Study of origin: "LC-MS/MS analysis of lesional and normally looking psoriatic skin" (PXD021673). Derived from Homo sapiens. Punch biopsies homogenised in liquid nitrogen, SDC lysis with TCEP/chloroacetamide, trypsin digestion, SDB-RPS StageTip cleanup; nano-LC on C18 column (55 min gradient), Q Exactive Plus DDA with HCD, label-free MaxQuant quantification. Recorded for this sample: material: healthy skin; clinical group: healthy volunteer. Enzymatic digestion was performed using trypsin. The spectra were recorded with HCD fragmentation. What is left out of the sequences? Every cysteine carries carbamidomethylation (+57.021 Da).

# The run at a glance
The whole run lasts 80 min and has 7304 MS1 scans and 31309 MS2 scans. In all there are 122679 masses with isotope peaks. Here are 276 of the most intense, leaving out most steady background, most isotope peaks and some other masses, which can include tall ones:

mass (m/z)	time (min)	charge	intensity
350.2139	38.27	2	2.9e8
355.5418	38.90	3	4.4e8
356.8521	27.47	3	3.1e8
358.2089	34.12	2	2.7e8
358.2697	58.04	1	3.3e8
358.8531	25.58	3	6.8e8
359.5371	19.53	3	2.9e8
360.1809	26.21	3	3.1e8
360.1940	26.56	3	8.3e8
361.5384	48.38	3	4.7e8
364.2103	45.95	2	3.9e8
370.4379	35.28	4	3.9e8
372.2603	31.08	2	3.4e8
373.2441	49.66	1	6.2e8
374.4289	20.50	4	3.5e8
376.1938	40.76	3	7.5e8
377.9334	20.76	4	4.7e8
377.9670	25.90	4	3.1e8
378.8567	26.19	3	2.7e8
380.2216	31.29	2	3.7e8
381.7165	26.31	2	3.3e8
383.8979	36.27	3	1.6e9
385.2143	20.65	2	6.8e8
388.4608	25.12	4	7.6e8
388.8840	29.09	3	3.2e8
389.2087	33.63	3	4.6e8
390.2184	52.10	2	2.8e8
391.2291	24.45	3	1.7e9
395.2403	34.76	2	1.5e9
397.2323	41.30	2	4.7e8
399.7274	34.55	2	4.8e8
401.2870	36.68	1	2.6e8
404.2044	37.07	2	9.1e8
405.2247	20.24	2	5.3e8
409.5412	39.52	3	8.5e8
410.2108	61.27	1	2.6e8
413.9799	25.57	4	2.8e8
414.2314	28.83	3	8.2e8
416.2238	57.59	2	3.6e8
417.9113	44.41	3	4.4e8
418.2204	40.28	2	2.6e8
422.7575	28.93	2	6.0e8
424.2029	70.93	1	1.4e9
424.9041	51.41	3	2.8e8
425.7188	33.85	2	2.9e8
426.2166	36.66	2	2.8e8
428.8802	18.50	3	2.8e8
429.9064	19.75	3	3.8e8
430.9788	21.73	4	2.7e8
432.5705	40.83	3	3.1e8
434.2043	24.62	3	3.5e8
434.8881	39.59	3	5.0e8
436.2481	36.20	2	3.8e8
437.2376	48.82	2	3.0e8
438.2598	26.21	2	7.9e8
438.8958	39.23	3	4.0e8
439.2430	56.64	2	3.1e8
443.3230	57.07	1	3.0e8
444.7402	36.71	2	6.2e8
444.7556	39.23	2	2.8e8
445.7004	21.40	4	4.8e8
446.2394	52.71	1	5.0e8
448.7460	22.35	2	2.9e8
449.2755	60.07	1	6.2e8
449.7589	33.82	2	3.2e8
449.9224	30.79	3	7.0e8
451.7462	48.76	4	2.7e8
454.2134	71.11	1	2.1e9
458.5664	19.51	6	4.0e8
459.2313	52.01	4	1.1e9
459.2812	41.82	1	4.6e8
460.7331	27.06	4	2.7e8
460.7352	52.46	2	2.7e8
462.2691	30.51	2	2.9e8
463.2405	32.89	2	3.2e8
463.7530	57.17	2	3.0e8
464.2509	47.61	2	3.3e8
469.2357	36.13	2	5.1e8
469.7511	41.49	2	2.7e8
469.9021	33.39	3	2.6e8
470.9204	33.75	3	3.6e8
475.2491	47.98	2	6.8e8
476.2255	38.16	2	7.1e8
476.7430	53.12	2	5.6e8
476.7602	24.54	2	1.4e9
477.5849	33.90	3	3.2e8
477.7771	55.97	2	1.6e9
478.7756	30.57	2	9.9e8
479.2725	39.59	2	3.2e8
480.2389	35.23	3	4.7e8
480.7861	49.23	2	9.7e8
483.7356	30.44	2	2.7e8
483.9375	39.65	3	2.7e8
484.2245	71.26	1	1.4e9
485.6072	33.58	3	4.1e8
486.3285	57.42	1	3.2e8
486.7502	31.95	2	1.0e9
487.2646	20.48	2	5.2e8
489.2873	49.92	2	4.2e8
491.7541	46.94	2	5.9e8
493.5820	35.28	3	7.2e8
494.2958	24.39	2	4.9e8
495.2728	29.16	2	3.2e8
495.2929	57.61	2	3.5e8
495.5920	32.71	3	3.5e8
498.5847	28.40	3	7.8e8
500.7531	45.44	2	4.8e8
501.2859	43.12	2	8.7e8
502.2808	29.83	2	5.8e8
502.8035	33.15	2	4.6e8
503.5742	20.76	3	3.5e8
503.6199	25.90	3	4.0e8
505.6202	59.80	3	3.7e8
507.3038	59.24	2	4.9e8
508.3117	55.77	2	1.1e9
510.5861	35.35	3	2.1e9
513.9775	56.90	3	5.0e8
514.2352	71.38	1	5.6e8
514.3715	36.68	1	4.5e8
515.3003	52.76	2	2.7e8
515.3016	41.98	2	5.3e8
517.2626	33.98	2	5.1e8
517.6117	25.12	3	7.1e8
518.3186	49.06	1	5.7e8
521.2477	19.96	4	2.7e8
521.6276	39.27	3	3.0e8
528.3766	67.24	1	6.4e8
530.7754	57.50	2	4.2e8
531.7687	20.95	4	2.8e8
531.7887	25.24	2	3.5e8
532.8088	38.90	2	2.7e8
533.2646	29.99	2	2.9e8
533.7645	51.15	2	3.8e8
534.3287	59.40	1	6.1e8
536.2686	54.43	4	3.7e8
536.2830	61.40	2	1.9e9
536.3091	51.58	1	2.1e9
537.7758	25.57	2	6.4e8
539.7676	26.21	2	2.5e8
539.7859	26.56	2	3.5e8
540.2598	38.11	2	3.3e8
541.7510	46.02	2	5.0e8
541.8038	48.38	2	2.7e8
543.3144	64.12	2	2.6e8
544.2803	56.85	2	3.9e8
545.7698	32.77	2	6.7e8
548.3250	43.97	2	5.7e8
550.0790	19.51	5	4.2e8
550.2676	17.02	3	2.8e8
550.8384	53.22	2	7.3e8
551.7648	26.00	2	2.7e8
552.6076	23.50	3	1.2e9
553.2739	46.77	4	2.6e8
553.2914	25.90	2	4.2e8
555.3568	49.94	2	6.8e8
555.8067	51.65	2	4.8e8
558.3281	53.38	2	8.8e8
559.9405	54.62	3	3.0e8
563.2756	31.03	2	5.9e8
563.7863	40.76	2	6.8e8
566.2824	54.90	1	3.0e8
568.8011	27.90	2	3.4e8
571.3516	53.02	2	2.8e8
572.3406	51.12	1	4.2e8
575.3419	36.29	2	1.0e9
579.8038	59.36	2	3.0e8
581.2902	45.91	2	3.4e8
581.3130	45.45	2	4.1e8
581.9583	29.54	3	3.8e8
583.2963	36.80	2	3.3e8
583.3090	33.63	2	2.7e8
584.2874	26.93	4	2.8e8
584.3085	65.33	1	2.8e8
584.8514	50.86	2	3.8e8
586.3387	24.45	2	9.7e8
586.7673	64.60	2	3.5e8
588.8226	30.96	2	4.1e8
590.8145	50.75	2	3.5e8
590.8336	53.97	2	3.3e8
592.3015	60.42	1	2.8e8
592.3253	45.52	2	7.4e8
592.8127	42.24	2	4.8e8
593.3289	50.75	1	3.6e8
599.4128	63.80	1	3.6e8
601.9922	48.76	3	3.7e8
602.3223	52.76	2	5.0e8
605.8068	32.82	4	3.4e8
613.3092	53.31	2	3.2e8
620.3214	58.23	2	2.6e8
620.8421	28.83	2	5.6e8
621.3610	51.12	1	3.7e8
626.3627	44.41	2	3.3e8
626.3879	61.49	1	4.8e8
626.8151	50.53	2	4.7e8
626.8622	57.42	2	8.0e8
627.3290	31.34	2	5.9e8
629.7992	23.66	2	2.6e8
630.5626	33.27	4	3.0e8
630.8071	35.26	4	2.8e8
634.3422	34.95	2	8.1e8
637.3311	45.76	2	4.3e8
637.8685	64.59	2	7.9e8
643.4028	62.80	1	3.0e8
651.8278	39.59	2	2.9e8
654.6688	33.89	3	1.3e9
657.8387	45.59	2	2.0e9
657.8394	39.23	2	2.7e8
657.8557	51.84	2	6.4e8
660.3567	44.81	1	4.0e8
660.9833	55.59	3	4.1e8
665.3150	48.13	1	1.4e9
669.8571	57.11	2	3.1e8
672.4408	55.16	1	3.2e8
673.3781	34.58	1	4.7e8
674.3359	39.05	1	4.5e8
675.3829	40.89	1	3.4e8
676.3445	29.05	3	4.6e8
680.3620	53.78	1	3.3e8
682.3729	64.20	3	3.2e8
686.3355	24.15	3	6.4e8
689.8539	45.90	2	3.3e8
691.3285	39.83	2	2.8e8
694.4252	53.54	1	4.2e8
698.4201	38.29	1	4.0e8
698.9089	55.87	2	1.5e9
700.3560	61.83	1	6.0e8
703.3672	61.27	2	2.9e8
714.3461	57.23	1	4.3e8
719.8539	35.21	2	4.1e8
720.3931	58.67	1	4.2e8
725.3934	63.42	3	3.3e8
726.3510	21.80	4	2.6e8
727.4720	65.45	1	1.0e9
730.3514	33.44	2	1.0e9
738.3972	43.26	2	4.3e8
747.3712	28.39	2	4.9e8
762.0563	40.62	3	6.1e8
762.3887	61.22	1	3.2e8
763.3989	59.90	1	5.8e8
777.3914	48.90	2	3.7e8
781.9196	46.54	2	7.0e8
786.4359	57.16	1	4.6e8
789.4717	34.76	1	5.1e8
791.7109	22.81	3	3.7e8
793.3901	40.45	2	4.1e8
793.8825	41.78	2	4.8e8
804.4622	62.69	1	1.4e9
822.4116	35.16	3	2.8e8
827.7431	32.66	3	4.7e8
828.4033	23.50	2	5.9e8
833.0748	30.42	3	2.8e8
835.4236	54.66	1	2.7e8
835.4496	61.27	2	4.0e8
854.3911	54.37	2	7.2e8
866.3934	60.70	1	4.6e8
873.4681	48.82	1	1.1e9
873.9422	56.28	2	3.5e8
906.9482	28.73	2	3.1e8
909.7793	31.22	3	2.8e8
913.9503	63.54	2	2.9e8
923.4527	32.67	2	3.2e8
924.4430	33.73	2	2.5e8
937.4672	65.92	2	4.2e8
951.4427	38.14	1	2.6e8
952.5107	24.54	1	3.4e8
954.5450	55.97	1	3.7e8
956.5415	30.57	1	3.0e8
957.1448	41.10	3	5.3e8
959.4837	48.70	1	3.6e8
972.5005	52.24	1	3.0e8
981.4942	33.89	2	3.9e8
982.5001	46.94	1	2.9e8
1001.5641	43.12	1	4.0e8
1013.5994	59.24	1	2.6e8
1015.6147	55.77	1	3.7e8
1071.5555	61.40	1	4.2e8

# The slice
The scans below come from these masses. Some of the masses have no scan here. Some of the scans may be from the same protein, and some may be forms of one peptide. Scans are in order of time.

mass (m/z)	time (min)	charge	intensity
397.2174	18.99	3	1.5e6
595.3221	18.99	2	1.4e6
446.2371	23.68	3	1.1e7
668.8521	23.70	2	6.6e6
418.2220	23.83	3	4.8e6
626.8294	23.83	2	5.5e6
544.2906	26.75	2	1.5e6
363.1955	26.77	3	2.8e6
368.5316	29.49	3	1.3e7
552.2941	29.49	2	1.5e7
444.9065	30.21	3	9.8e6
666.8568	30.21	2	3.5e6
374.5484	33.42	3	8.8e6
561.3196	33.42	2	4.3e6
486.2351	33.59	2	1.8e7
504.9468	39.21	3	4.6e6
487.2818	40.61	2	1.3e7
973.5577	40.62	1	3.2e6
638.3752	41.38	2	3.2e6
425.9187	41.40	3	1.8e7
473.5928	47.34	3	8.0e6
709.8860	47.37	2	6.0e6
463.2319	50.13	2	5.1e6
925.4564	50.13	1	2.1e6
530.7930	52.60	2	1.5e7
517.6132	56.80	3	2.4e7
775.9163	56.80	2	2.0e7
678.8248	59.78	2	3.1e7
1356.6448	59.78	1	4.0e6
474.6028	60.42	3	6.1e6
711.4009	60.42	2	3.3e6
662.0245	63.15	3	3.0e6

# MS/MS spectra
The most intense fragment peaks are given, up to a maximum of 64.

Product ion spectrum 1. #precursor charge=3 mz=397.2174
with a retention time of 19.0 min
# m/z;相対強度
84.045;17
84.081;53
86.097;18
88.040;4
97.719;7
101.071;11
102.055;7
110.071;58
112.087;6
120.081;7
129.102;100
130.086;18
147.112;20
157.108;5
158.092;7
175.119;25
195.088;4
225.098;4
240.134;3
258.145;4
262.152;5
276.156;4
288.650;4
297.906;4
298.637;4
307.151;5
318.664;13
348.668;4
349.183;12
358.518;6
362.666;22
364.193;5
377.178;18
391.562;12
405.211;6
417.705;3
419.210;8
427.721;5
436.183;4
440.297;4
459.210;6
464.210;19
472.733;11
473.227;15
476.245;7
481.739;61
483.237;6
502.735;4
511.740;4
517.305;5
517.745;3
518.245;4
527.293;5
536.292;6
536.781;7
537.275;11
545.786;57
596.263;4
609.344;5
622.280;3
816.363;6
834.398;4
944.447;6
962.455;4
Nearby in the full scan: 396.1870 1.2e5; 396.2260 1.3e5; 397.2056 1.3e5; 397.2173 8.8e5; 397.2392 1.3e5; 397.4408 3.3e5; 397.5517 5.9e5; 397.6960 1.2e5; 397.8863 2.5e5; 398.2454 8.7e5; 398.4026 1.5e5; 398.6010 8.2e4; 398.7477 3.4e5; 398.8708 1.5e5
Interpretation: VKQRLECEK
Certainty: 0.99
Other possibilities: none found
Protein: Desmoplakin (DSP, P15924)
Peak assignments:
129.10	y1-H2O
481.74	y7^2
545.79	y8^2
84.08	Imm-K-NH3
147.11	y1
86.10	Imm-L/I
130.09	y1-NH3
84.05	Imm-E-H2O
473.23	y7-NH3^2
537.28	y8-NH3^2
472.73	y7-H2O^2
101.07	Imm-Q
102.06	Imm-E
536.78	y8-H2O^2
112.09	Imm-R-NH3
944.45	y7-H2O
527.29	internal QRLE
364.19	y8^3
834.40	y6
258.15	y2-H2O
276.16	y2
962.46	y7
436.18	y3
417.71	y6^2

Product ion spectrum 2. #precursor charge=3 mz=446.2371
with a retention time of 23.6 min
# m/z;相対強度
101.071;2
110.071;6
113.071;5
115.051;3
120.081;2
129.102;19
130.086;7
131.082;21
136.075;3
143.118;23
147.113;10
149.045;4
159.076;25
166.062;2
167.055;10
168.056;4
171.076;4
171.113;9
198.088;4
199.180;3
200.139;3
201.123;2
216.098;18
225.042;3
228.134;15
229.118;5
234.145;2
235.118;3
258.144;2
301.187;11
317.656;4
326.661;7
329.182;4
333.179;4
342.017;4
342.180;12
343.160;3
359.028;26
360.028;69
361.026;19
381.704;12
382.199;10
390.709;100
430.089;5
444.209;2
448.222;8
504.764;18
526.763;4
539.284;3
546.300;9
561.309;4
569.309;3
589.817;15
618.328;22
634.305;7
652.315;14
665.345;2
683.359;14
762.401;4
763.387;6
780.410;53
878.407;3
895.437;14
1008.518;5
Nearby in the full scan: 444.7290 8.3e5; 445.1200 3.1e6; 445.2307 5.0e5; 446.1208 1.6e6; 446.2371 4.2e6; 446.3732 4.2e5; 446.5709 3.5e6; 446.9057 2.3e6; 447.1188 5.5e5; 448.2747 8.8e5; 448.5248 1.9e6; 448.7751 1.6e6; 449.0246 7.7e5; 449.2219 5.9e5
Interpretation: TGGIIDPHRNEK
Certainty: 0.99
Other possibilities: none found
Protein: Desmoplakin (DSP, P15924)
Peak assignments:
390.71	y6^2
780.41	y6
159.08	b2
143.12	internal GI-CO
618.33	y11^2
131.08	a2
129.10	y1-H2O
504.76	y8^2
216.10	b3
228.13	internal GGI
589.82	y10^2
683.36	y5
895.44	y7
381.70	y6-H2O^2
342.18	y5^2
301.19	a4
147.11	y1
382.20	y6-NH3^2
546.30	y4
171.11	internal GI
448.22	y7^2
634.31	internal PHRNE
130.09	y1-NH3
110.07	Imm-H
763.39	y6-NH3
1008.52	y8
229.12	internal ID
329.18	b4
561.31	y9^2
198.09	b3-H2O
333.18	y5-H2O^2
762.40	y6-H2O
235.12	internal PH
115.05	internal GG
539.28	b6-H2O
878.41	y7-NH3
665.35	y5-H2O
258.14	y2-H2O
201.12	internal ID-CO

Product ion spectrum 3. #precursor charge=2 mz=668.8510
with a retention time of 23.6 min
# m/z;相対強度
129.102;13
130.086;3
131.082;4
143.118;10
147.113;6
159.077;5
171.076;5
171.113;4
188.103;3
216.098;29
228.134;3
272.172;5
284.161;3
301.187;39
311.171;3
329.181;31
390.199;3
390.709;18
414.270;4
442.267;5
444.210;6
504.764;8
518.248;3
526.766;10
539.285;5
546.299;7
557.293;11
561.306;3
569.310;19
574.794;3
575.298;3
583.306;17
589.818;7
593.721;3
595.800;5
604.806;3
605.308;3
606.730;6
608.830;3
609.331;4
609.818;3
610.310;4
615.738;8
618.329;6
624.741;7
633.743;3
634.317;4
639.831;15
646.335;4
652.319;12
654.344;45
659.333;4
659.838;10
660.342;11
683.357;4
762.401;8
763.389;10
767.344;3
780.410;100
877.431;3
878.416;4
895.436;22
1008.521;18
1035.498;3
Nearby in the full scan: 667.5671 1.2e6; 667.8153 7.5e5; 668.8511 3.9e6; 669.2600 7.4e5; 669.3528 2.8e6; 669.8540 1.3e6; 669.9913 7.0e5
Same neutral mass as scan 2, in a different charge state and at about the same time. Shared peaks include scan 2's y6, y6^2, y7, y8, y8^2, y9^2, y10^2 and y11^2.
Interpretation: TGGIIDPHRNEK
Certainty: 0.99
Other possibilities: none found
Protein: Desmoplakin (DSP, P15924)
Peak assignments:
780.41	y6
654.34	b7
301.19	a4
329.18	b4
216.10	b3
895.44	y7
1008.52	y8
390.71	y6^2
129.10	y1-H2O
660.34	precursor-NH3^2
557.29	b6
143.12	internal GI-CO
763.39	y6-NH3
504.76	y8^2
762.40	y6-H2O
589.82	y10^2
546.30	y4
618.33	y11^2
147.11	y1
442.27	b5
595.80	b11^2
159.08	b2
539.29	b6-H2O
878.42	y7-NH3
131.08	a2
414.27	a5
171.11	internal GI
683.36	y5
561.31	y9^2
390.20	y3
188.10	a3
609.82	y11-NH3^2
130.09	y1-NH3
877.43	y7-H2O
228.13	internal GGI
311.17	b4-H2O

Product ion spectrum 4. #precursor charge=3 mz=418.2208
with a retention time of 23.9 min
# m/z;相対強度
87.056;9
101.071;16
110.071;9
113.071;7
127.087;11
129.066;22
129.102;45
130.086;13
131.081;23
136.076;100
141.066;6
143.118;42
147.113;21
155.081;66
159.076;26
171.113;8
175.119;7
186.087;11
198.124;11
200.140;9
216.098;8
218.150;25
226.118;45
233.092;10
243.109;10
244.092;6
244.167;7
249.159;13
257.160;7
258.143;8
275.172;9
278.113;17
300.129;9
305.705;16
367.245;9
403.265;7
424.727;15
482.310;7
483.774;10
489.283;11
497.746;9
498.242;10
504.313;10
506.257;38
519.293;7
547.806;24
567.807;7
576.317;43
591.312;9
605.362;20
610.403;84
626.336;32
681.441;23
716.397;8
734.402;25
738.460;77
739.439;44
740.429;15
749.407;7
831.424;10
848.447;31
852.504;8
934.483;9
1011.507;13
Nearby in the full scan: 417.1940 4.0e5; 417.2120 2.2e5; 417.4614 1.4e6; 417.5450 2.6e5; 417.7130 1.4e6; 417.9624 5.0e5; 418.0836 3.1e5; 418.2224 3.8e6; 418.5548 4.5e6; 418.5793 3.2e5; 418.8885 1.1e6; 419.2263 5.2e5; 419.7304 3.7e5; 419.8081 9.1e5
Interpretation: AGIYNETTKQK
Certainty: 0.99
Other possibilities: none found
Protein: Desmoplakin (DSP, P15924)
Peak assignments:
136.08	Imm-Y
129.10	y1-H2O
506.26	y8^2
848.45	y7
734.40	y6
129.07	b2
147.11	y1
605.36	y5
101.07	a2
424.73	y7^2
130.09	y1-NH3
1011.51	y8
831.42	y7-NH3
504.31	y4
87.06	Imm-N
497.75	y8-NH3^2
591.31	y10^2
275.17	y2
258.14	y2-NH3
716.40	y6-H2O
257.16	y2-H2O
403.27	y3

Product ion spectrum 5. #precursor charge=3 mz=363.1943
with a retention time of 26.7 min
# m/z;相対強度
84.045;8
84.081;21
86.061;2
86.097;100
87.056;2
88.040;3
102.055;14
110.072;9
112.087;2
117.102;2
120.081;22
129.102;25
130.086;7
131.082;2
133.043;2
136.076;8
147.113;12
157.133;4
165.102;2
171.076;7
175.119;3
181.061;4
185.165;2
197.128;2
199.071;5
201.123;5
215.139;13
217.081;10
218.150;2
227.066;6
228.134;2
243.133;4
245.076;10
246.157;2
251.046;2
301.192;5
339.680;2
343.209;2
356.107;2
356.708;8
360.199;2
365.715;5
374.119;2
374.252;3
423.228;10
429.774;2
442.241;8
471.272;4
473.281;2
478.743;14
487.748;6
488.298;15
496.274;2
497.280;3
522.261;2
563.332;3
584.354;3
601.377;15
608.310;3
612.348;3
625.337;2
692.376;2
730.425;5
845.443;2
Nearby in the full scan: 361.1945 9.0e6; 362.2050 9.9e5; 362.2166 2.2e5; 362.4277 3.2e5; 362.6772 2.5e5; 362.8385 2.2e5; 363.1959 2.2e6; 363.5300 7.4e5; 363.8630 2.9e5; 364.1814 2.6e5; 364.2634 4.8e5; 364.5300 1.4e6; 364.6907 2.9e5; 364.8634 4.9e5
Interpretation: LEDELNRAK
Certainty: 0.90
Other possibilities: none found
Protein: Desmoplakin (DSP, P15924)
Peak assignments:
86.10	Imm-L/I
129.10	y1-H2O
84.08	Imm-K-NH3
488.30	y4
601.38	y5
478.74	y8-H2O^2
102.06	Imm-E
215.14	a2
147.11	y1
217.08	internal ED-CO
423.23	y7^2
245.08	internal ED
356.71	y6-H2O^2
84.05	Imm-E-H2O
130.09	y1-NH3
487.75	y8^2
227.07	internal ED-H2O
730.43	y6
201.12	y2-NH3
365.72	y6^2
301.19	y5^2
471.27	y4-NH3
243.13	b2
88.04	Imm-D
374.25	y3
584.35	y5-NH3
356.11	internal EDE-H2O
218.15	y2
112.09	Imm-R-NH3
228.13	internal LN
845.44	y7
87.06	Imm-N
374.12	internal EDE

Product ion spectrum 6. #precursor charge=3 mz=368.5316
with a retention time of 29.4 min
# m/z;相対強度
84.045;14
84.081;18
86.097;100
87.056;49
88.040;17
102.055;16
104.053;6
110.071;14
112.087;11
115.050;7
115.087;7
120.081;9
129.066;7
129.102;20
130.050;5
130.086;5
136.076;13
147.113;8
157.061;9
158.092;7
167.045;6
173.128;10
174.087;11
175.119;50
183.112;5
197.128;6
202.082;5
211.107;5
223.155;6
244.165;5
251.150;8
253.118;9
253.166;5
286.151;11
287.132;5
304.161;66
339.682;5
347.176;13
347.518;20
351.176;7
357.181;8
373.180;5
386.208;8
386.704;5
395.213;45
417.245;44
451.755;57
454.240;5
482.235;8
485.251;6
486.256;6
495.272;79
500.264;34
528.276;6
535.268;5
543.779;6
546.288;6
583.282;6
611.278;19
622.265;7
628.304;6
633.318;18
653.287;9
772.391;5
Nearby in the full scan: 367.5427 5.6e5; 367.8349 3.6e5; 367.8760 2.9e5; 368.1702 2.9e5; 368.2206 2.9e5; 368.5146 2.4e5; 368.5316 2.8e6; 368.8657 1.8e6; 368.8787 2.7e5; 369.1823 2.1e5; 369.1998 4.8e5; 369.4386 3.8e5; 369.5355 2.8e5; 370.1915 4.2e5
Interpretation: NSLRSEIER
Certainty: 0.99
Other possibilities: none found
Protein: Desmoplakin (DSP, P15924)
Peak assignments:
86.10	Imm-L/I
495.27	y8^2
304.16	y2
451.76	y7^2
175.12	y1
87.06	a1
395.21	y6^2
417.25	y3
633.32	y5
102.06	Imm-E
84.05	Imm-E-H2O
286.15	y2-H2O
112.09	Imm-R-NH3
174.09	a2
386.21	y6-H2O^2
158.09	y1-NH3
528.28	y4-H2O
546.29	y4
202.08	b2
386.70	y6-NH3^2
454.24	b4-NH3
772.39	y6-NH3
373.18	internal RSE
287.13	y2-NH3

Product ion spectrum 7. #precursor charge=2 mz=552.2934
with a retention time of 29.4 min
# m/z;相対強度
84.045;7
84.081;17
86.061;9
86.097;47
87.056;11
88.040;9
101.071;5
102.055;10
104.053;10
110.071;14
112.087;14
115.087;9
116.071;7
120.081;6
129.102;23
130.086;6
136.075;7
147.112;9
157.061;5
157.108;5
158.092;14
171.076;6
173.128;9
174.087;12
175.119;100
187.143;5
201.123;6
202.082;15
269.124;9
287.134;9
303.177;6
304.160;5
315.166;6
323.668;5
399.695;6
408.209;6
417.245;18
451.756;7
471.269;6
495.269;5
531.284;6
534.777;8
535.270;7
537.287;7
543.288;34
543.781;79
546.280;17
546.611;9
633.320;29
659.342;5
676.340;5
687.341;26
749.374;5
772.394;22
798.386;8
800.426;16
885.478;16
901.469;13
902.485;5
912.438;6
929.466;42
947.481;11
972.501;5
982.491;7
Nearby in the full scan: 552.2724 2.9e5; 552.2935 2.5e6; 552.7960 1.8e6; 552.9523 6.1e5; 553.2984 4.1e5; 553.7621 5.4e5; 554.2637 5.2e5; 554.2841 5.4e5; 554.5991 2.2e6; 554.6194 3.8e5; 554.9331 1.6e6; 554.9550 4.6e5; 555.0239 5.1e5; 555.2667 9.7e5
The same neutral mass as scan 6, at another charge and at about the same time. Recurring here: scan 6's b2, y1, y2, y3, y5, y7^2 and y8^2.
Interpretation: NSLRSEIER
Certainty: 0.99
Other possibilities: none found
Protein: Desmoplakin (DSP, P15924)
Peak assignments:
175.12	y1
543.78	precursor-NH3^2
86.10	Imm-L/I
929.47	b8
543.29	precursor-H2O^2
633.32	y5
687.34	b6
772.39	y6-NH3
417.25	y3
800.43	b7
885.48	y7-NH3
202.08	b2
112.09	Imm-R-NH3
158.09	y1-NH3
901.47	a8
174.09	a2
87.06	a1
102.06	Imm-E
173.13	internal SL-CO
287.13	y2-NH3
84.05	Imm-E-H2O
451.76	y7^2
471.27	b4
912.44	b8-NH3
315.17	b3
201.12	internal SL
495.27	y8^2
304.16	y2
659.34	a6
972.50	y8-NH3
157.11	y1-H2O

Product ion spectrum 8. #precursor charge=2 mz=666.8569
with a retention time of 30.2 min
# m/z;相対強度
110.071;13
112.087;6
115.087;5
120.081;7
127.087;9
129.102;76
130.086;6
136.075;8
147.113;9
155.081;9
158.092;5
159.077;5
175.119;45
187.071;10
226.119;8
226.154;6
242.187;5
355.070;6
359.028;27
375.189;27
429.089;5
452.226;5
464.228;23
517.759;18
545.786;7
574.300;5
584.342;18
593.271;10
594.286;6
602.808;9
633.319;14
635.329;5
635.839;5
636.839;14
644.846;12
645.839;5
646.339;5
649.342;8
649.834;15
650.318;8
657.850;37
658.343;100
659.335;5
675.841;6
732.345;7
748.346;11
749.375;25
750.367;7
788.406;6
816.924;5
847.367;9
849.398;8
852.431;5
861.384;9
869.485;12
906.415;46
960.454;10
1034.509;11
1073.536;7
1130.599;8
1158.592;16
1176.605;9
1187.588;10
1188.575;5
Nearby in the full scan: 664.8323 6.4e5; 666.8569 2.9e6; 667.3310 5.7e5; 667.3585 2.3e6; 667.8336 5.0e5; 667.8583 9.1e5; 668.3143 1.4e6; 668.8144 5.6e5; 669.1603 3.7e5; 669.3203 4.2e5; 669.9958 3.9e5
Interpretation: KNLIDRETGMR
Certainty: 0.99
Other possibilities: none found
Protein: Desmoplakin (DSP, P15924)
Peak assignments:
658.34	precursor-NH3^2
175.12	y1
657.85	precursor-H2O^2
375.19	y6^2
749.38	y6
464.23	y4
584.34	b5
1158.59	b10
869.49	b7
960.45	y8-NH3
593.27	y5
1187.59	y10-NH3
847.37	y7-NH3
602.81	y10^2
1130.60	a10
226.12	b2-NH3
732.35	y6-NH3
1073.54	y9-NH3
545.79	y9^2
112.09	Imm-R-NH3
158.09	y1-NH3
159.08	internal TG

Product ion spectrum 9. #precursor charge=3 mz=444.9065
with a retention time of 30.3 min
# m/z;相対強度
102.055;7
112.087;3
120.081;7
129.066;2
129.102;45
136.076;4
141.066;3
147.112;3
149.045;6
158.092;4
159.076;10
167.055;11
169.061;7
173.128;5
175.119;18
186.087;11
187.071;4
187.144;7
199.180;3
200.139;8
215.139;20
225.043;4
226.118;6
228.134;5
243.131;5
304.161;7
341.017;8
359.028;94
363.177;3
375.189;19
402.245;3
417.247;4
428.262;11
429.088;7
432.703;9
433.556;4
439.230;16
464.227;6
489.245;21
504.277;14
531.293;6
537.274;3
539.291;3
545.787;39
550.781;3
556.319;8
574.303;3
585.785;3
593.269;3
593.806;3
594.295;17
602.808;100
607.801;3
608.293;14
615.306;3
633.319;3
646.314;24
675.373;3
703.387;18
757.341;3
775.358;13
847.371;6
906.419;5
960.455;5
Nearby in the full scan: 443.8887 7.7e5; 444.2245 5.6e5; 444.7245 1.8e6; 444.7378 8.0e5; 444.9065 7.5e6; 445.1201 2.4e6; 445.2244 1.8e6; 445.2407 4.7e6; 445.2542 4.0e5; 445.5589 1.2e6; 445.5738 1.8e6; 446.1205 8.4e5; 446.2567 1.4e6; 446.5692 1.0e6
Same neutral mass as scan 8, at another charge and at about the same time. The peaks in common include that scan's y1, y4, y5, y6^2, y9^2 and y10^2.
Interpretation: KNLIDRETGMR
Certainty: 0.99
Other possibilities: none found
Protein: Desmoplakin (DSP, P15924)
Peak assignments:
602.81	y10^2
545.79	y9^2
489.25	y8^2
375.19	y6^2
175.12	y1
594.30	y10-NH3^2
439.23	precursor-NH3^3
432.70	y7^2
102.06	Imm-E
847.37	y7-NH3
464.23	y4
226.12	b2-NH3
960.46	y8-NH3
158.09	y1-NH3
593.27	y5
593.81	y10-H2O^2
112.09	Imm-R-NH3
537.27	y9-NH3^2
363.18	y3

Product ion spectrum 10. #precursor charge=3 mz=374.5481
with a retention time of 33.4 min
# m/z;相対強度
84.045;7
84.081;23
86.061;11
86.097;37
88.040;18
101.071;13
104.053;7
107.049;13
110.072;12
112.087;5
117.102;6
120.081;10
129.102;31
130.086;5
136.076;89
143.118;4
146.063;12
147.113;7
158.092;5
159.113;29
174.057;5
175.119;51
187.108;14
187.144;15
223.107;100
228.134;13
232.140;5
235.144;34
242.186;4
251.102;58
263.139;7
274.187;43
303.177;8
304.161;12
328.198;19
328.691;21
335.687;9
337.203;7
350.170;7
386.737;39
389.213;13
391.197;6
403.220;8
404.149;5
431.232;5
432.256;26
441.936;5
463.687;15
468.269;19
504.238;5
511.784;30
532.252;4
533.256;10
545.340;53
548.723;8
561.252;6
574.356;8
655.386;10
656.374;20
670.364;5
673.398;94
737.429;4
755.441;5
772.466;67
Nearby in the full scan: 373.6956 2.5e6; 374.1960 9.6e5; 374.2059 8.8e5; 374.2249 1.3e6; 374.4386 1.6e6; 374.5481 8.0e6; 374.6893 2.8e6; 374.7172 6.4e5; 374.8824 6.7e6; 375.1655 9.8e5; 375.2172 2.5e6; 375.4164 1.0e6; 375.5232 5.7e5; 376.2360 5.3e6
Interpretation: VSYVQLKER
Certainty: 0.99
Other possibilities: none found
Protein: Desmoplakin (DSP, P15924)
Peak assignments:
223.11	internal SY-CO
673.40	y5
136.08	Imm-Y
772.47	y6
251.10	internal SY
545.34	y4
175.12	y1
386.74	y6^2
86.10	Imm-L/I
235.14	internal YV-CO
511.78	y8^2
159.11	a2
432.26	y3
84.08	Imm-K-NH3
328.69	y5-NH3^2
656.37	y5-NH3
468.27	y7^2
328.20	y5-H2O^2
187.11	b2
228.13	internal VQ
101.07	Imm-Q
304.16	y2
655.39	y5-H2O
84.05	Imm-E-H2O
350.17	b3
337.20	y5^2
263.14	internal YV
391.20	internal YVQ
158.09	y1-NH3
431.23	b4-H2O
755.44	y6-NH3
112.09	Imm-R-NH3
242.19	internal LK

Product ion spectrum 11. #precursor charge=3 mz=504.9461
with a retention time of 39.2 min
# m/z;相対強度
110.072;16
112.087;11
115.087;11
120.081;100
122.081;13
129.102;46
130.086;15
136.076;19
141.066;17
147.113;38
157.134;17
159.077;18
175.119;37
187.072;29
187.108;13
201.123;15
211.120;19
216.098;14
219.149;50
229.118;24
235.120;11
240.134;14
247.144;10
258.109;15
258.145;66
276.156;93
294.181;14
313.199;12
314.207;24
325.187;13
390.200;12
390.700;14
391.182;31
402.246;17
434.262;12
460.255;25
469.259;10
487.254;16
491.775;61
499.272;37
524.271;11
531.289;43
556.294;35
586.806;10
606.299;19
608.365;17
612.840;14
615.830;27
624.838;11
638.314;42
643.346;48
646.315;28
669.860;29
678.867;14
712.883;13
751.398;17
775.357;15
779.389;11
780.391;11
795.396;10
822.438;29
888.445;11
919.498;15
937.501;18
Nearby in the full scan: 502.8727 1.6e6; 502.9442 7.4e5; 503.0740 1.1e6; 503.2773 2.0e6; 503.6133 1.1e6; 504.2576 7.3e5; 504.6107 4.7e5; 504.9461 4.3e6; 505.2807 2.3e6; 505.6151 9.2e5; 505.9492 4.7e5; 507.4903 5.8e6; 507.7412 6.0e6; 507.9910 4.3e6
Interpretation: ARLQRLEDELNR
Certainty: 0.99
Other possibilities: none found
Protein: Desmoplakin (DSP, P15924)
Peak assignments:
491.78	b8^2
643.35	y10^2
531.29	y4
175.12	y1
499.27	precursor-NH3^3
556.29	b9^2
669.86	b11^2
646.32	y5
211.12	b2-NH3
402.25	y3
608.37	b5-NH3
775.36	y6
612.84	b10^2
712.88	y11-NH3^2
313.20	b5^2
434.26	b7^2
112.09	Imm-R-NH3
888.45	y7
586.81	y9^2

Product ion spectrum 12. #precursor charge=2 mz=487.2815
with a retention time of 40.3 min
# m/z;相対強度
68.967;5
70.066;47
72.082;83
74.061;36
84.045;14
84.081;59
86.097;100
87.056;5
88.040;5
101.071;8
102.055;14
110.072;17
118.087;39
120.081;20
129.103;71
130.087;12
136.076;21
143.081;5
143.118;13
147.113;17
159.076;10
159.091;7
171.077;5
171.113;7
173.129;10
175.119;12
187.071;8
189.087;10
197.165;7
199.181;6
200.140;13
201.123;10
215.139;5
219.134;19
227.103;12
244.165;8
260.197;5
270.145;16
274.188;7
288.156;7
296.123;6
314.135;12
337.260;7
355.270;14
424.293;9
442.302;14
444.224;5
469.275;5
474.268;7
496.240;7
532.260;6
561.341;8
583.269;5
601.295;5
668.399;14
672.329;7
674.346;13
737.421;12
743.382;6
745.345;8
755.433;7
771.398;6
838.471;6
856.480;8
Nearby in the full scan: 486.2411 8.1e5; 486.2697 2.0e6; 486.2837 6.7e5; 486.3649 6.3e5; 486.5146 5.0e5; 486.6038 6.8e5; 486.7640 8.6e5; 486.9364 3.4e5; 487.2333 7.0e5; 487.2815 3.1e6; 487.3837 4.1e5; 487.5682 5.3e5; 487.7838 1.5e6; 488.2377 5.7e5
Interpretation: KLISPESTV
Certainty: 0.99
Other possibilities: none found
Protein: Desmoplakin (DSP, P15924)
Peak assignments:
86.10	Imm-L/I
72.08	Imm-V
84.08	Imm-K-NH3
70.07	Imm-P
118.09	y1
74.06	Imm-T
219.13	y2
355.27	b3
102.06	Imm-E
442.30	b4
668.40	b6
84.05	Imm-E-H2O
737.42	b7-H2O
227.10	internal PE
314.14	internal SPE
201.12	y2-H2O
189.09	internal ST
424.29	b4-H2O
856.48	b8
755.43	b7
288.16	y3-H2O
337.26	b3-H2O
296.12	internal SPE-H2O
532.26	y5
838.47	b8-H2O
171.08	internal ST-H2O

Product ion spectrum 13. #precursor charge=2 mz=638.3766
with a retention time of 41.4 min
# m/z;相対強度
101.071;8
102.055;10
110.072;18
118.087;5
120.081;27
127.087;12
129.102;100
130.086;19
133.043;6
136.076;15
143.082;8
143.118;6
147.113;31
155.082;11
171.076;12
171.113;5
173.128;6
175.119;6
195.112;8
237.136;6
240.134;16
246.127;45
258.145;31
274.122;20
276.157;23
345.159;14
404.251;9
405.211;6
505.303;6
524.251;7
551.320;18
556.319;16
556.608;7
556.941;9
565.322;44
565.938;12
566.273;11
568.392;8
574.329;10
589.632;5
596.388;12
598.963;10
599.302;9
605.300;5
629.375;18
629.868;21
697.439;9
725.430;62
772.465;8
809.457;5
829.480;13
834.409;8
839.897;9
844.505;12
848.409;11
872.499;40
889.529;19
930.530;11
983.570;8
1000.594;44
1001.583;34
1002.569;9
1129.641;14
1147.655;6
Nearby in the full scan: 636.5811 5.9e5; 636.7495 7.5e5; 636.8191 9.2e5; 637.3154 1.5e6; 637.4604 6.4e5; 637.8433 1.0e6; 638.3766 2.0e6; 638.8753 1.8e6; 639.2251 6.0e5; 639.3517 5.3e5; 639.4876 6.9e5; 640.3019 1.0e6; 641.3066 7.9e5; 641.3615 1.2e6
Interpretation: RGLVGIEFKEK
Certainty: 0.99
Other possibilities: none found
Protein: Desmoplakin (DSP, P15924)
Peak assignments:
129.10	y1-H2O
725.43	b7
1000.59	b9
565.32	b10^2
872.50	b8
258.15	y2-H2O
147.11	y1
120.08	Imm-F
276.16	y2
130.09	y1-NH3
629.38	precursor-H2O^2
551.32	y4
556.32	b10-H2O^2
1129.64	b10
596.39	b6
844.51	a8
102.06	Imm-E
697.44	a7
404.25	y3
983.57	b9-NH3
568.39	a6
143.12	internal GL-CO
405.21	internal EFK
171.11	internal GL

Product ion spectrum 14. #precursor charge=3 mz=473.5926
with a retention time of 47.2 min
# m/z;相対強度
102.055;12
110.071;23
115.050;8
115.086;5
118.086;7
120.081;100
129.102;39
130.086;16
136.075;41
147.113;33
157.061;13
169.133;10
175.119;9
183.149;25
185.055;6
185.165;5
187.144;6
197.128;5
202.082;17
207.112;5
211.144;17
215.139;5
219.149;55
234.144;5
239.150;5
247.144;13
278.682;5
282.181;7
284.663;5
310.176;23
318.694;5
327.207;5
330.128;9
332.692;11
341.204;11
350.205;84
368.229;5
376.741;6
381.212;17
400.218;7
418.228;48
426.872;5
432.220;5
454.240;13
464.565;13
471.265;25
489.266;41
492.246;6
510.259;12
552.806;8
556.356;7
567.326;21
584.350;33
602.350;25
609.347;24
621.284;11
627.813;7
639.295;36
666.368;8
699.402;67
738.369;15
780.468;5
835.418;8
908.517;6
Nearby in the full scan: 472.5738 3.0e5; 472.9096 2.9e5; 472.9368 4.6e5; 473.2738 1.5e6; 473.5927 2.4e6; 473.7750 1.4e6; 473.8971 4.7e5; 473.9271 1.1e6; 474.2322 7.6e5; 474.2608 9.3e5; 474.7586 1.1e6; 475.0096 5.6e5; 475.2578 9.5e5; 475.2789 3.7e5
Interpretation: SNLRLPVEEAYK
Certainty: 0.99
Other possibilities: none found
Protein: Desmoplakin (DSP, P15924)
Peak assignments:
136.08	Imm-Y
129.10	y1-H2O
639.30	y5
147.11	y1
584.35	b5
471.27	b4
609.35	y10^2
310.18	y2
567.33	b5-NH3
381.21	y3
202.08	b2
130.09	y1-NH3
738.37	y6
454.24	b4-NH3
510.26	y4
102.06	Imm-E
341.20	b6^2
332.69	b6-NH3^2
621.28	y5-H2O
330.13	internal EEA
666.37	y11^2
552.81	y9^2
835.42	y7
556.36	a5
185.06	b2-NH3
492.25	y4-H2O
780.47	b7

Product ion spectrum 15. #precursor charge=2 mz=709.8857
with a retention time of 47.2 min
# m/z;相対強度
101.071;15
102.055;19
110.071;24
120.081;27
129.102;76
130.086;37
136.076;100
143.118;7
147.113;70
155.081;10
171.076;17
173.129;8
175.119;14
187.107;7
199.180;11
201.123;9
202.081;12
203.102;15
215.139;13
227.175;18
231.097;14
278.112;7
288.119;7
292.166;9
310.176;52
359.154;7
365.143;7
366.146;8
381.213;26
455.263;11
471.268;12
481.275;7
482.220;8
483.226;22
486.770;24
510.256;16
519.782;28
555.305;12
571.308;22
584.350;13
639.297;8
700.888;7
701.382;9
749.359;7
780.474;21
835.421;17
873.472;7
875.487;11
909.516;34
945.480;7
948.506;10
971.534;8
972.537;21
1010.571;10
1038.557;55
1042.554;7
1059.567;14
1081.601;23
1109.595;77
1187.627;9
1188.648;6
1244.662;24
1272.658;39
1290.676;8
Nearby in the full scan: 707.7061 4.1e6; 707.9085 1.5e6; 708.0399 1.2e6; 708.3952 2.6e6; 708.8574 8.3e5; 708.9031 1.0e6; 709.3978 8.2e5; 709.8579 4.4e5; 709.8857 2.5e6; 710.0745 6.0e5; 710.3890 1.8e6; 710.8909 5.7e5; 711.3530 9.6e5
Same neutral mass as scan 14, at another charge and at about the same time. Shared peaks include that scan's b5, b7, y1, y2, y3, y4, y5 and y7.
Interpretation: SNLRLPVEEAYK
Certainty: 0.99
Other possibilities: none found
Protein: Desmoplakin (DSP, P15924)
Peak assignments:
136.08	Imm-Y
1109.60	b10
129.10	y1-H2O
147.11	y1
1038.56	b9
310.18	y2
1272.66	b11
130.09	y1-NH3
909.52	b8
519.78	b9^2
381.21	y3
1244.66	a11
1081.60	a10
780.47	b7
102.06	Imm-E
835.42	y7
510.26	y4
584.35	b5
471.27	b4
555.31	b10^2
202.08	b2
455.26	b8^2
948.51	y8
292.17	y2-H2O
639.30	y5
700.89	precursor-H2O^2

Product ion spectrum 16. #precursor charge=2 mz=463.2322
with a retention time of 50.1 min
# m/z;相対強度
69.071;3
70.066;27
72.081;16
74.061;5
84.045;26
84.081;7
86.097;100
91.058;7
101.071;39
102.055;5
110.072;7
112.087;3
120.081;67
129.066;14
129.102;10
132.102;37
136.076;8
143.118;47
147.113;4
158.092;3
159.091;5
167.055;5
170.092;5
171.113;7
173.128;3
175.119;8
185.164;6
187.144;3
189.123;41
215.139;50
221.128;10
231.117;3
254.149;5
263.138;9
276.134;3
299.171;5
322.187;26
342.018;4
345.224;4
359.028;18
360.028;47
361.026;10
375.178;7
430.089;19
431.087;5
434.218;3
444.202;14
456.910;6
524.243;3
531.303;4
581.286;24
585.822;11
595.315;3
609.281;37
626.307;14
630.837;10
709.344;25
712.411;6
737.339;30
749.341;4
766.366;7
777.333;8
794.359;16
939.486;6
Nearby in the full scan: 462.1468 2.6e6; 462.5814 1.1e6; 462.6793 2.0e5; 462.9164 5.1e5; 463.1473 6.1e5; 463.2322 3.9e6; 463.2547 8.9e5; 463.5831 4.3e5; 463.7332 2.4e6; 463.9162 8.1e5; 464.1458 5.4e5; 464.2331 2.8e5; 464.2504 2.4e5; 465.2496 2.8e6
Interpretation: RSMSFQGI
Certainty: 0.95
Other possibilities: none found
Protein: Desmoplakin (DSP, P15924)
Peak assignments:
86.10	Imm-L/I
120.08	Imm-F
189.12	y2
101.07	Imm-Q
132.10	y1
609.28	b5
737.34	b6
84.05	Imm-Q-NH3
709.34	a6
581.29	a5
794.36	b7
444.20	b4-H2O
777.33	b7-NH3
171.11	y2-H2O
766.37	a7
375.18	b3
299.17	y3-H2O
112.09	Imm-R-NH3

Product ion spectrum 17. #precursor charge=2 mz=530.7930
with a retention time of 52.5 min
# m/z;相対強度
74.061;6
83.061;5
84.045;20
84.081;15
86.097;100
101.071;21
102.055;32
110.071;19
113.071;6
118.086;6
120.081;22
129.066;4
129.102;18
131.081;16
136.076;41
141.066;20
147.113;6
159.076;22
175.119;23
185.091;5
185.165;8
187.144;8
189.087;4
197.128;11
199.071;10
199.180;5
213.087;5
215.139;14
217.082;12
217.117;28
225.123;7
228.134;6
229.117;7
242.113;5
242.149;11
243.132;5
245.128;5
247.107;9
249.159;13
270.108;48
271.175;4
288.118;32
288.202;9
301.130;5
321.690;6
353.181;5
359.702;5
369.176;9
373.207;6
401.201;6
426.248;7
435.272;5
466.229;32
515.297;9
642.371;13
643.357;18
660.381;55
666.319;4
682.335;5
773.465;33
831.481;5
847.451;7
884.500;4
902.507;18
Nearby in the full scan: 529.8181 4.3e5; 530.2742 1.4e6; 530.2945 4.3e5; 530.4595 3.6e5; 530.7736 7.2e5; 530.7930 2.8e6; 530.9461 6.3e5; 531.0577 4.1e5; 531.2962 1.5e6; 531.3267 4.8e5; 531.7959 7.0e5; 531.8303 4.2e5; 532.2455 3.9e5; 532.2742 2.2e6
Interpretation: ASEIQPFLR
Certainty: 0.99
Other possibilities: none found
Protein: Desmoplakin (DSP, P15924)
Peak assignments:
86.10	Imm-L/I
660.38	y5
270.11	b3-H2O
773.47	y6
102.06	Imm-E
288.12	b3
175.12	y1
120.08	Imm-F
159.08	b2
101.07	Imm-Q
141.07	b2-H2O
84.05	Imm-E-H2O
643.36	y5-NH3
902.51	y7
131.08	a2
215.14	internal EI-CO
217.08	internal SE
242.15	internal IQ
199.07	internal SE-H2O
515.30	y4-NH3
288.20	y2
225.12	internal EI-H2O
401.20	b4
373.21	a4
243.13	internal EI
245.13	internal PF
435.27	y3
189.09	internal SE-CO
884.50	y7-H2O
271.18	y2-NH3

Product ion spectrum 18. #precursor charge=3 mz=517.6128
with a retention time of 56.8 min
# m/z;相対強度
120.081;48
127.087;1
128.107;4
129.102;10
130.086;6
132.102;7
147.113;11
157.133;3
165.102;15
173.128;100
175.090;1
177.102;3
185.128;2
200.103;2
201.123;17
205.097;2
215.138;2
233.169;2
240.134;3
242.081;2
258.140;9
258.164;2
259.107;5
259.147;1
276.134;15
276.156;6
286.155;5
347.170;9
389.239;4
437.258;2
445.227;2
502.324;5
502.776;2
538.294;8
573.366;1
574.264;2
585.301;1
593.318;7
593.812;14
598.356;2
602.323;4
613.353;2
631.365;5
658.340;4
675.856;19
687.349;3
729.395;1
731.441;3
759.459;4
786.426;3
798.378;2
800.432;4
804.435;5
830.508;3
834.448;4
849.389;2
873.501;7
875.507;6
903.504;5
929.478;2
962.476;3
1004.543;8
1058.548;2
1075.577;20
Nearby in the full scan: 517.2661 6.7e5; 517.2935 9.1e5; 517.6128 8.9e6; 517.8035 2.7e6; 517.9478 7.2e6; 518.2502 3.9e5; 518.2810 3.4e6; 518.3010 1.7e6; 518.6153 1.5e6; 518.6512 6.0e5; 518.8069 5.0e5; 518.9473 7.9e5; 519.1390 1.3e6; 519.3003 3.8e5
Interpretation: SLFQAMNKELIEK
Certainty: 0.99
Other possibilities: none found
Protein: Desmoplakin (DSP, P15924)
Peak assignments:
173.13	a2
120.08	Imm-F
1075.58	y9
675.86	y11^2
201.12	b2
276.13	internal FQ
593.81	y10-NH3^2
147.11	y1
129.10	y1-H2O
347.17	internal FQA
538.29	y9^2
1004.54	y8
873.50	y7
593.32	y10-H2O^2
130.09	y1-NH3
276.16	y2
502.32	y4
631.37	y5
602.32	y10^2
389.24	y3
759.46	y6
502.78	y8^2
437.26	y7^2
613.35	y5-H2O
1058.55	y9-NH3
200.10	internal QA

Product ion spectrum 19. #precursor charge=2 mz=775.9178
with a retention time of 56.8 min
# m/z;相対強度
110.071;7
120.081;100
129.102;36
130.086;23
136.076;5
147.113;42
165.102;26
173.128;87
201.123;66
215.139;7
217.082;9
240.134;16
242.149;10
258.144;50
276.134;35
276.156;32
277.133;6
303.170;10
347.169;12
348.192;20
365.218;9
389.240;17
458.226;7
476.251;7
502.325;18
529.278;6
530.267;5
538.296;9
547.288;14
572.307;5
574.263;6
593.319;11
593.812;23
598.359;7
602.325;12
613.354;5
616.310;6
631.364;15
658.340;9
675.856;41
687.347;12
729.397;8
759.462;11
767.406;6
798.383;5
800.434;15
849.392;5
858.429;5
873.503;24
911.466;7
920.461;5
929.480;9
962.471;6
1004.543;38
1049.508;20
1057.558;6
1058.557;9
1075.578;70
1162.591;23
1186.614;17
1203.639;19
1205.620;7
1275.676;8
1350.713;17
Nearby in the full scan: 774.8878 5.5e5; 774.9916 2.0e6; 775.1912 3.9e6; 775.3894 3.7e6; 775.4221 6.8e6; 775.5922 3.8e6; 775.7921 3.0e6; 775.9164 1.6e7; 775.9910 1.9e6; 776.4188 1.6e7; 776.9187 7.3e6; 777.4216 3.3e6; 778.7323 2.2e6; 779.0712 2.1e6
The same neutral mass as scan 18, at another charge and at about the same time. Recurring here: scan 18's y5, y6, y7, y8, y9, y9^2, y10^2 and y11^2.
Interpretation: SLFQAMNKELIEK
Certainty: 0.99
Other possibilities: none found
Protein: Desmoplakin (DSP, P15924)
Peak assignments:
120.08	Imm-F
173.13	a2
1075.58	y9
201.12	b2
258.14	y2-H2O
147.11	y1
675.86	y11^2
1004.54	y8
129.10	y1-H2O
276.13	internal FQ
276.16	y2
873.50	y7
130.09	y1-NH3
593.81	y10-NH3^2
1162.59	b10
348.19	b3
1049.51	b9
1203.64	y10
502.33	y4
1186.61	y10-NH3
389.24	y3
1350.71	y11
631.36	y5
547.29	b5
602.33	y10^2
347.17	internal FQA
593.32	y10-H2O^2
759.46	y6
538.30	y9^2
1058.56	y9-NH3
1275.68	b11
476.25	b4
767.41	precursor-NH3^2
529.28	b5-H2O
530.27	b5-NH3
613.35	y5-H2O
920.46	b8

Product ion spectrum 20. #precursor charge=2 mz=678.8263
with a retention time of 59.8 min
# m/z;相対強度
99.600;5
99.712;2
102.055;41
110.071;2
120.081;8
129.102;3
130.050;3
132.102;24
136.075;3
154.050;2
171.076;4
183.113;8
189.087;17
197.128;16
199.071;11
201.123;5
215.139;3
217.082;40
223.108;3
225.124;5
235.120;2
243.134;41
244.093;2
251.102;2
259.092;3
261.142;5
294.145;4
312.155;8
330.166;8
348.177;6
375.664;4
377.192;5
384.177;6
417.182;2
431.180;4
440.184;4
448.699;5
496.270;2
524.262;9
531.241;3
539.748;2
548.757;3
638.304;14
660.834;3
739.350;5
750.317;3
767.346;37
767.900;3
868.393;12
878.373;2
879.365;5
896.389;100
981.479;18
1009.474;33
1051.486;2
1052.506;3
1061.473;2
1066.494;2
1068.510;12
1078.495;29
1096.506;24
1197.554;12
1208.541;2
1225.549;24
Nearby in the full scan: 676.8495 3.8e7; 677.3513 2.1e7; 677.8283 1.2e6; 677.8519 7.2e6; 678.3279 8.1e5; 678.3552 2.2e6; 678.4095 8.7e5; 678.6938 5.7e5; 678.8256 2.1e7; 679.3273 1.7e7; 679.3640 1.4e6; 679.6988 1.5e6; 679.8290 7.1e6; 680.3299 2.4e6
Interpretation: RGYFNEELSEI
Certainty: 0.99
Other possibilities: none found
Protein: Desmoplakin (DSP, P15924)
Peak assignments:
896.39	b7
102.06	Imm-E
243.13	y2-H2O
217.08	internal SE
767.35	b6
1009.47	b8
1078.50	b9-H2O
1225.55	b10
132.10	y1
1096.51	b9
981.48	a8
189.09	internal SE-CO
638.30	b5
1068.51	a9
868.39	a7
1197.55	a10
199.07	internal SE-H2O
524.26	b4
120.08	Imm-F
330.17	y3-H2O
183.11	internal LS-H2O
384.18	b6^2
348.18	y3
879.37	b7-NH3
377.19	b3
261.14	y2
739.35	a6
201.12	internal LS
448.70	b7^2
440.18	b7-NH3^2
375.66	b6-NH3^2
259.09	internal EE
548.76	b9^2
750.32	b6-NH3
136.08	Imm-Y
496.27	a4
878.37	b7-H2O
244.09	internal NE
539.75	b9-H2O^2

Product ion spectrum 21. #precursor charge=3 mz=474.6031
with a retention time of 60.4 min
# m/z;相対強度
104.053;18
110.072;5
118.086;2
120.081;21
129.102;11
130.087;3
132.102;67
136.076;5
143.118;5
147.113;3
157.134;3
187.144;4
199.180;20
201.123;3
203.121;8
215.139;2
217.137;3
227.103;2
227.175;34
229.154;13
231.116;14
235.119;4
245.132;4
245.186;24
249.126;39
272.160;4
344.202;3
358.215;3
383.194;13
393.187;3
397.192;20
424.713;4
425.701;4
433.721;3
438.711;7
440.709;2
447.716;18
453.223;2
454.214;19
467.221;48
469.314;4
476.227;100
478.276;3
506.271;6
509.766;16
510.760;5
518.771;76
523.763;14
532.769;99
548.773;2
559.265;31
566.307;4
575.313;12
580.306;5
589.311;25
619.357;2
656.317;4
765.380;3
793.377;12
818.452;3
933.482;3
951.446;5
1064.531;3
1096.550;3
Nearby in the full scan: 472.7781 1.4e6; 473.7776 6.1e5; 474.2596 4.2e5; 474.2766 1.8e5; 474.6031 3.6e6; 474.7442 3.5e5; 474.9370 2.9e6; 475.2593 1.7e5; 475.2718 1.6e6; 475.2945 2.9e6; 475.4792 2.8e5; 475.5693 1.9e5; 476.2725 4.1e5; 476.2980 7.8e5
Interpretation: CRIEPHTGLLLL
Certainty: 0.99
Other possibilities: none found
Protein: Desmoplakin (DSP, P15924)
Peak assignments:
476.23	b8^2
532.77	b9^2
132.10	y1
467.22	b8-H2O^2
227.18	y2-H2O
559.27	b4
589.31	b10^2
245.19	y2
397.19	b6^2
447.72	b7^2
523.76	b9-H2O^2
793.38	b6
438.71	b7-H2O^2
506.27	internal PHTGL
580.31	b10-H2O^2
951.45	b8
110.07	Imm-H
272.16	internal TGL
235.12	internal PH
656.32	b5
1064.53	b9
393.19	internal PHTG
765.38	a6
619.36	internal PHTGLL
227.10	internal EP

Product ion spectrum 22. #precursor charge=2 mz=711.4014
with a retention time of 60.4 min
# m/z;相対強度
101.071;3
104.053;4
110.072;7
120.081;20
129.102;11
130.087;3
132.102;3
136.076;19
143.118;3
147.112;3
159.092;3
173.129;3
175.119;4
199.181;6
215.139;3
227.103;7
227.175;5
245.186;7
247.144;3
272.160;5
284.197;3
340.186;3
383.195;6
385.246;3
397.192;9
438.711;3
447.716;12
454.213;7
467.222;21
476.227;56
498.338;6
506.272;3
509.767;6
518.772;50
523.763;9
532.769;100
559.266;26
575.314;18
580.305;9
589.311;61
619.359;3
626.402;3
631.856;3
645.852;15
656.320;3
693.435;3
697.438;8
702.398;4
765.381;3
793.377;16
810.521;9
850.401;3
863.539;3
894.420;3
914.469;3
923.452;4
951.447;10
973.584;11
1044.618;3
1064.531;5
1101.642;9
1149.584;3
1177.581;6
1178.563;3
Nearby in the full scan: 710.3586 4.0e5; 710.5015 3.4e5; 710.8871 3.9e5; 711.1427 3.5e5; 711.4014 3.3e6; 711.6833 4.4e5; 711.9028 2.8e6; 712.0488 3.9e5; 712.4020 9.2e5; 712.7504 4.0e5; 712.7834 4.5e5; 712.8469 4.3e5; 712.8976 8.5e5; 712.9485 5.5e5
Same neutral mass as scan 21, in a different charge state and at about the same time. Recurring here: that scan's b7^2, b8, b8^2, b9, b9^2, b10^2, y1 and y2.
Interpretation: CRIEPHTGLLLL
Certainty: 0.99
Other possibilities: none found
Protein: Desmoplakin (DSP, P15924)
Peak assignments:
532.77	b9^2
589.31	b10^2
476.23	b8^2
559.27	b4
467.22	b8-H2O^2
793.38	b6
645.85	b11^2
447.72	b7^2
951.45	b8
580.31	b10-H2O^2
523.76	b9-H2O^2
397.19	b6^2
110.07	Imm-H
227.10	internal EP
245.19	y2
227.18	y2-H2O
1064.53	b9
272.16	internal TGL
923.45	a8
702.40	precursor-H2O^2
284.20	internal GLL
765.38	a6
385.25	internal TGLL
506.27	internal PHTGL
863.54	y8
656.32	b5
894.42	b7
438.71	b7-H2O^2
132.10	y1
619.36	internal PHTGLL
340.19	internal IEP

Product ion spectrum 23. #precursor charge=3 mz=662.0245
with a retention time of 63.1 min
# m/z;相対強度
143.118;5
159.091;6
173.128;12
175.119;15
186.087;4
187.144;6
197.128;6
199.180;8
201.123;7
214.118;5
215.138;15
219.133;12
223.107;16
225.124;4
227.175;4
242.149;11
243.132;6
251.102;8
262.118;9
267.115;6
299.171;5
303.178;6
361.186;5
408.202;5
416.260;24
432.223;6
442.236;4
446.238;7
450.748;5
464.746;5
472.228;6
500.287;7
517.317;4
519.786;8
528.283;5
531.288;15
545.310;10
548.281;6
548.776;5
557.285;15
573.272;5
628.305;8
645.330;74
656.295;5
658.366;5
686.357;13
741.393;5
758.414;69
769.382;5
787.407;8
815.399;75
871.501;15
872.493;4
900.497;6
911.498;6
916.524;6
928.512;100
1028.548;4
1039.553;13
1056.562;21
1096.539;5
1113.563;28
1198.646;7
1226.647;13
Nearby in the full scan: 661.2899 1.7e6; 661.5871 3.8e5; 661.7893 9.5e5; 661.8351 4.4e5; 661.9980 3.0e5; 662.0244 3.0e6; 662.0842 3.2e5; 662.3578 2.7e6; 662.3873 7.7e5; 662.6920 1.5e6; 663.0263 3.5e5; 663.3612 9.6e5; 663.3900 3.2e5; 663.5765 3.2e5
Interpretation: SNNRTLELQGLINDLQR
Certainty: 0.99
Other possibilities: none found
Protein: Desmoplakin (DSP, P15924)
Peak assignments:
928.51	y8
815.40	b7
645.33	y5
758.41	y6
1113.56	b10
416.26	y3
557.29	b10^2
531.29	y4
175.12	y1
871.50	y7
215.14	internal TL
1039.55	y9-NH3
686.36	b6
1226.65	b11
242.15	internal LQ
628.31	y5-NH3
519.79	y9-H2O^2
787.41	a7
199.18	internal LI-CO
1198.65	a11
187.14	internal TL-CO
243.13	internal LE
303.18	y2
472.23	b4
197.13	internal TL-H2O
548.28	b10-H2O^2
911.50	y8-NH3
408.20	b7^2
573.27	b5
741.39	y6-NH3
548.78	b10-NH3^2
464.75	b8^2
299.17	internal LQG
658.37	a6
1096.54	b10-NH3
227.18	internal LI
225.12	internal LE-H2O
186.09	internal QG

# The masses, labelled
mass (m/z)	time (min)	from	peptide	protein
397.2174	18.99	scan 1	VKQRLECEK	DSP
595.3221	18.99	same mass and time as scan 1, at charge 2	VKQRLECEK	DSP
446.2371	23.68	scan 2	TGGIIDPHRNEK	DSP
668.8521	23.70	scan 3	TGGIIDPHRNEK	DSP
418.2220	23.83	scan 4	AGIYNETTKQK	DSP
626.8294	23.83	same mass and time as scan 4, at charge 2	AGIYNETTKQK	DSP
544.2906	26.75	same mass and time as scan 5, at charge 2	LEDELNRAK	DSP
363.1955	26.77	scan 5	LEDELNRAK	DSP
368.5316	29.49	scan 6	NSLRSEIER	DSP
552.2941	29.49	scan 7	NSLRSEIER	DSP
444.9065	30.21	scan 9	KNLIDRETGMR	DSP
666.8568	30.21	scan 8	KNLIDRETGMR	DSP
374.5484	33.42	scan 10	VSYVQLKER	DSP
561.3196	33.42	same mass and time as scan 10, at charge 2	VSYVQLKER	DSP
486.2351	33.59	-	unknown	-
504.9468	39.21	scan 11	ARLQRLEDELNR	DSP
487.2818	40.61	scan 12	KLISPESTV	DSP
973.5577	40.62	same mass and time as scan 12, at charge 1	KLISPESTV	DSP
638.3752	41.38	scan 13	RGLVGIEFKEK	DSP
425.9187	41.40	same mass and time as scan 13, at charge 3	RGLVGIEFKEK	DSP
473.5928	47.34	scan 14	SNLRLPVEEAYK	DSP
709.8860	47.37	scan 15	SNLRLPVEEAYK	DSP
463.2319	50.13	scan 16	RSMSFQGI	DSP
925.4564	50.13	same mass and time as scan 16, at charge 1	RSMSFQGI	DSP
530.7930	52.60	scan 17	ASEIQPFLR	DSP
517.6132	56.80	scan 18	SLFQAMNKELIEK	DSP
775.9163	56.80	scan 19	SLFQAMNKELIEK	DSP
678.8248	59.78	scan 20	RGYFNEELSEI	DSP
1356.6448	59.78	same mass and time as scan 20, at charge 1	RGYFNEELSEI	DSP
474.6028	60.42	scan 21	CRIEPHTGLLLL	DSP
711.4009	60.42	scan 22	CRIEPHTGLLLL	DSP
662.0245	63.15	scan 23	SNNRTLELQGLINDLQR	DSP

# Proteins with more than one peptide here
- Scans 1, 2, 3, 4, 5, 6, 7, 8, 9, 10, 11, 12, 13, 14, 15, 16, 17, 18, 19, 20, 21, 22 and 23: 17 peptides of Desmoplakin (DSP, P15924). These scans cover residues 1759-1775, 1827-1840, 1849-1857, 1893-1901, 2005-2013, 2038-2046, 2055-2066, 2113-2123, 2181-2201, 2206-2213, 2261-2271, 2306-2328, 2349-2361 and 2394-2404 of its 2871 residues.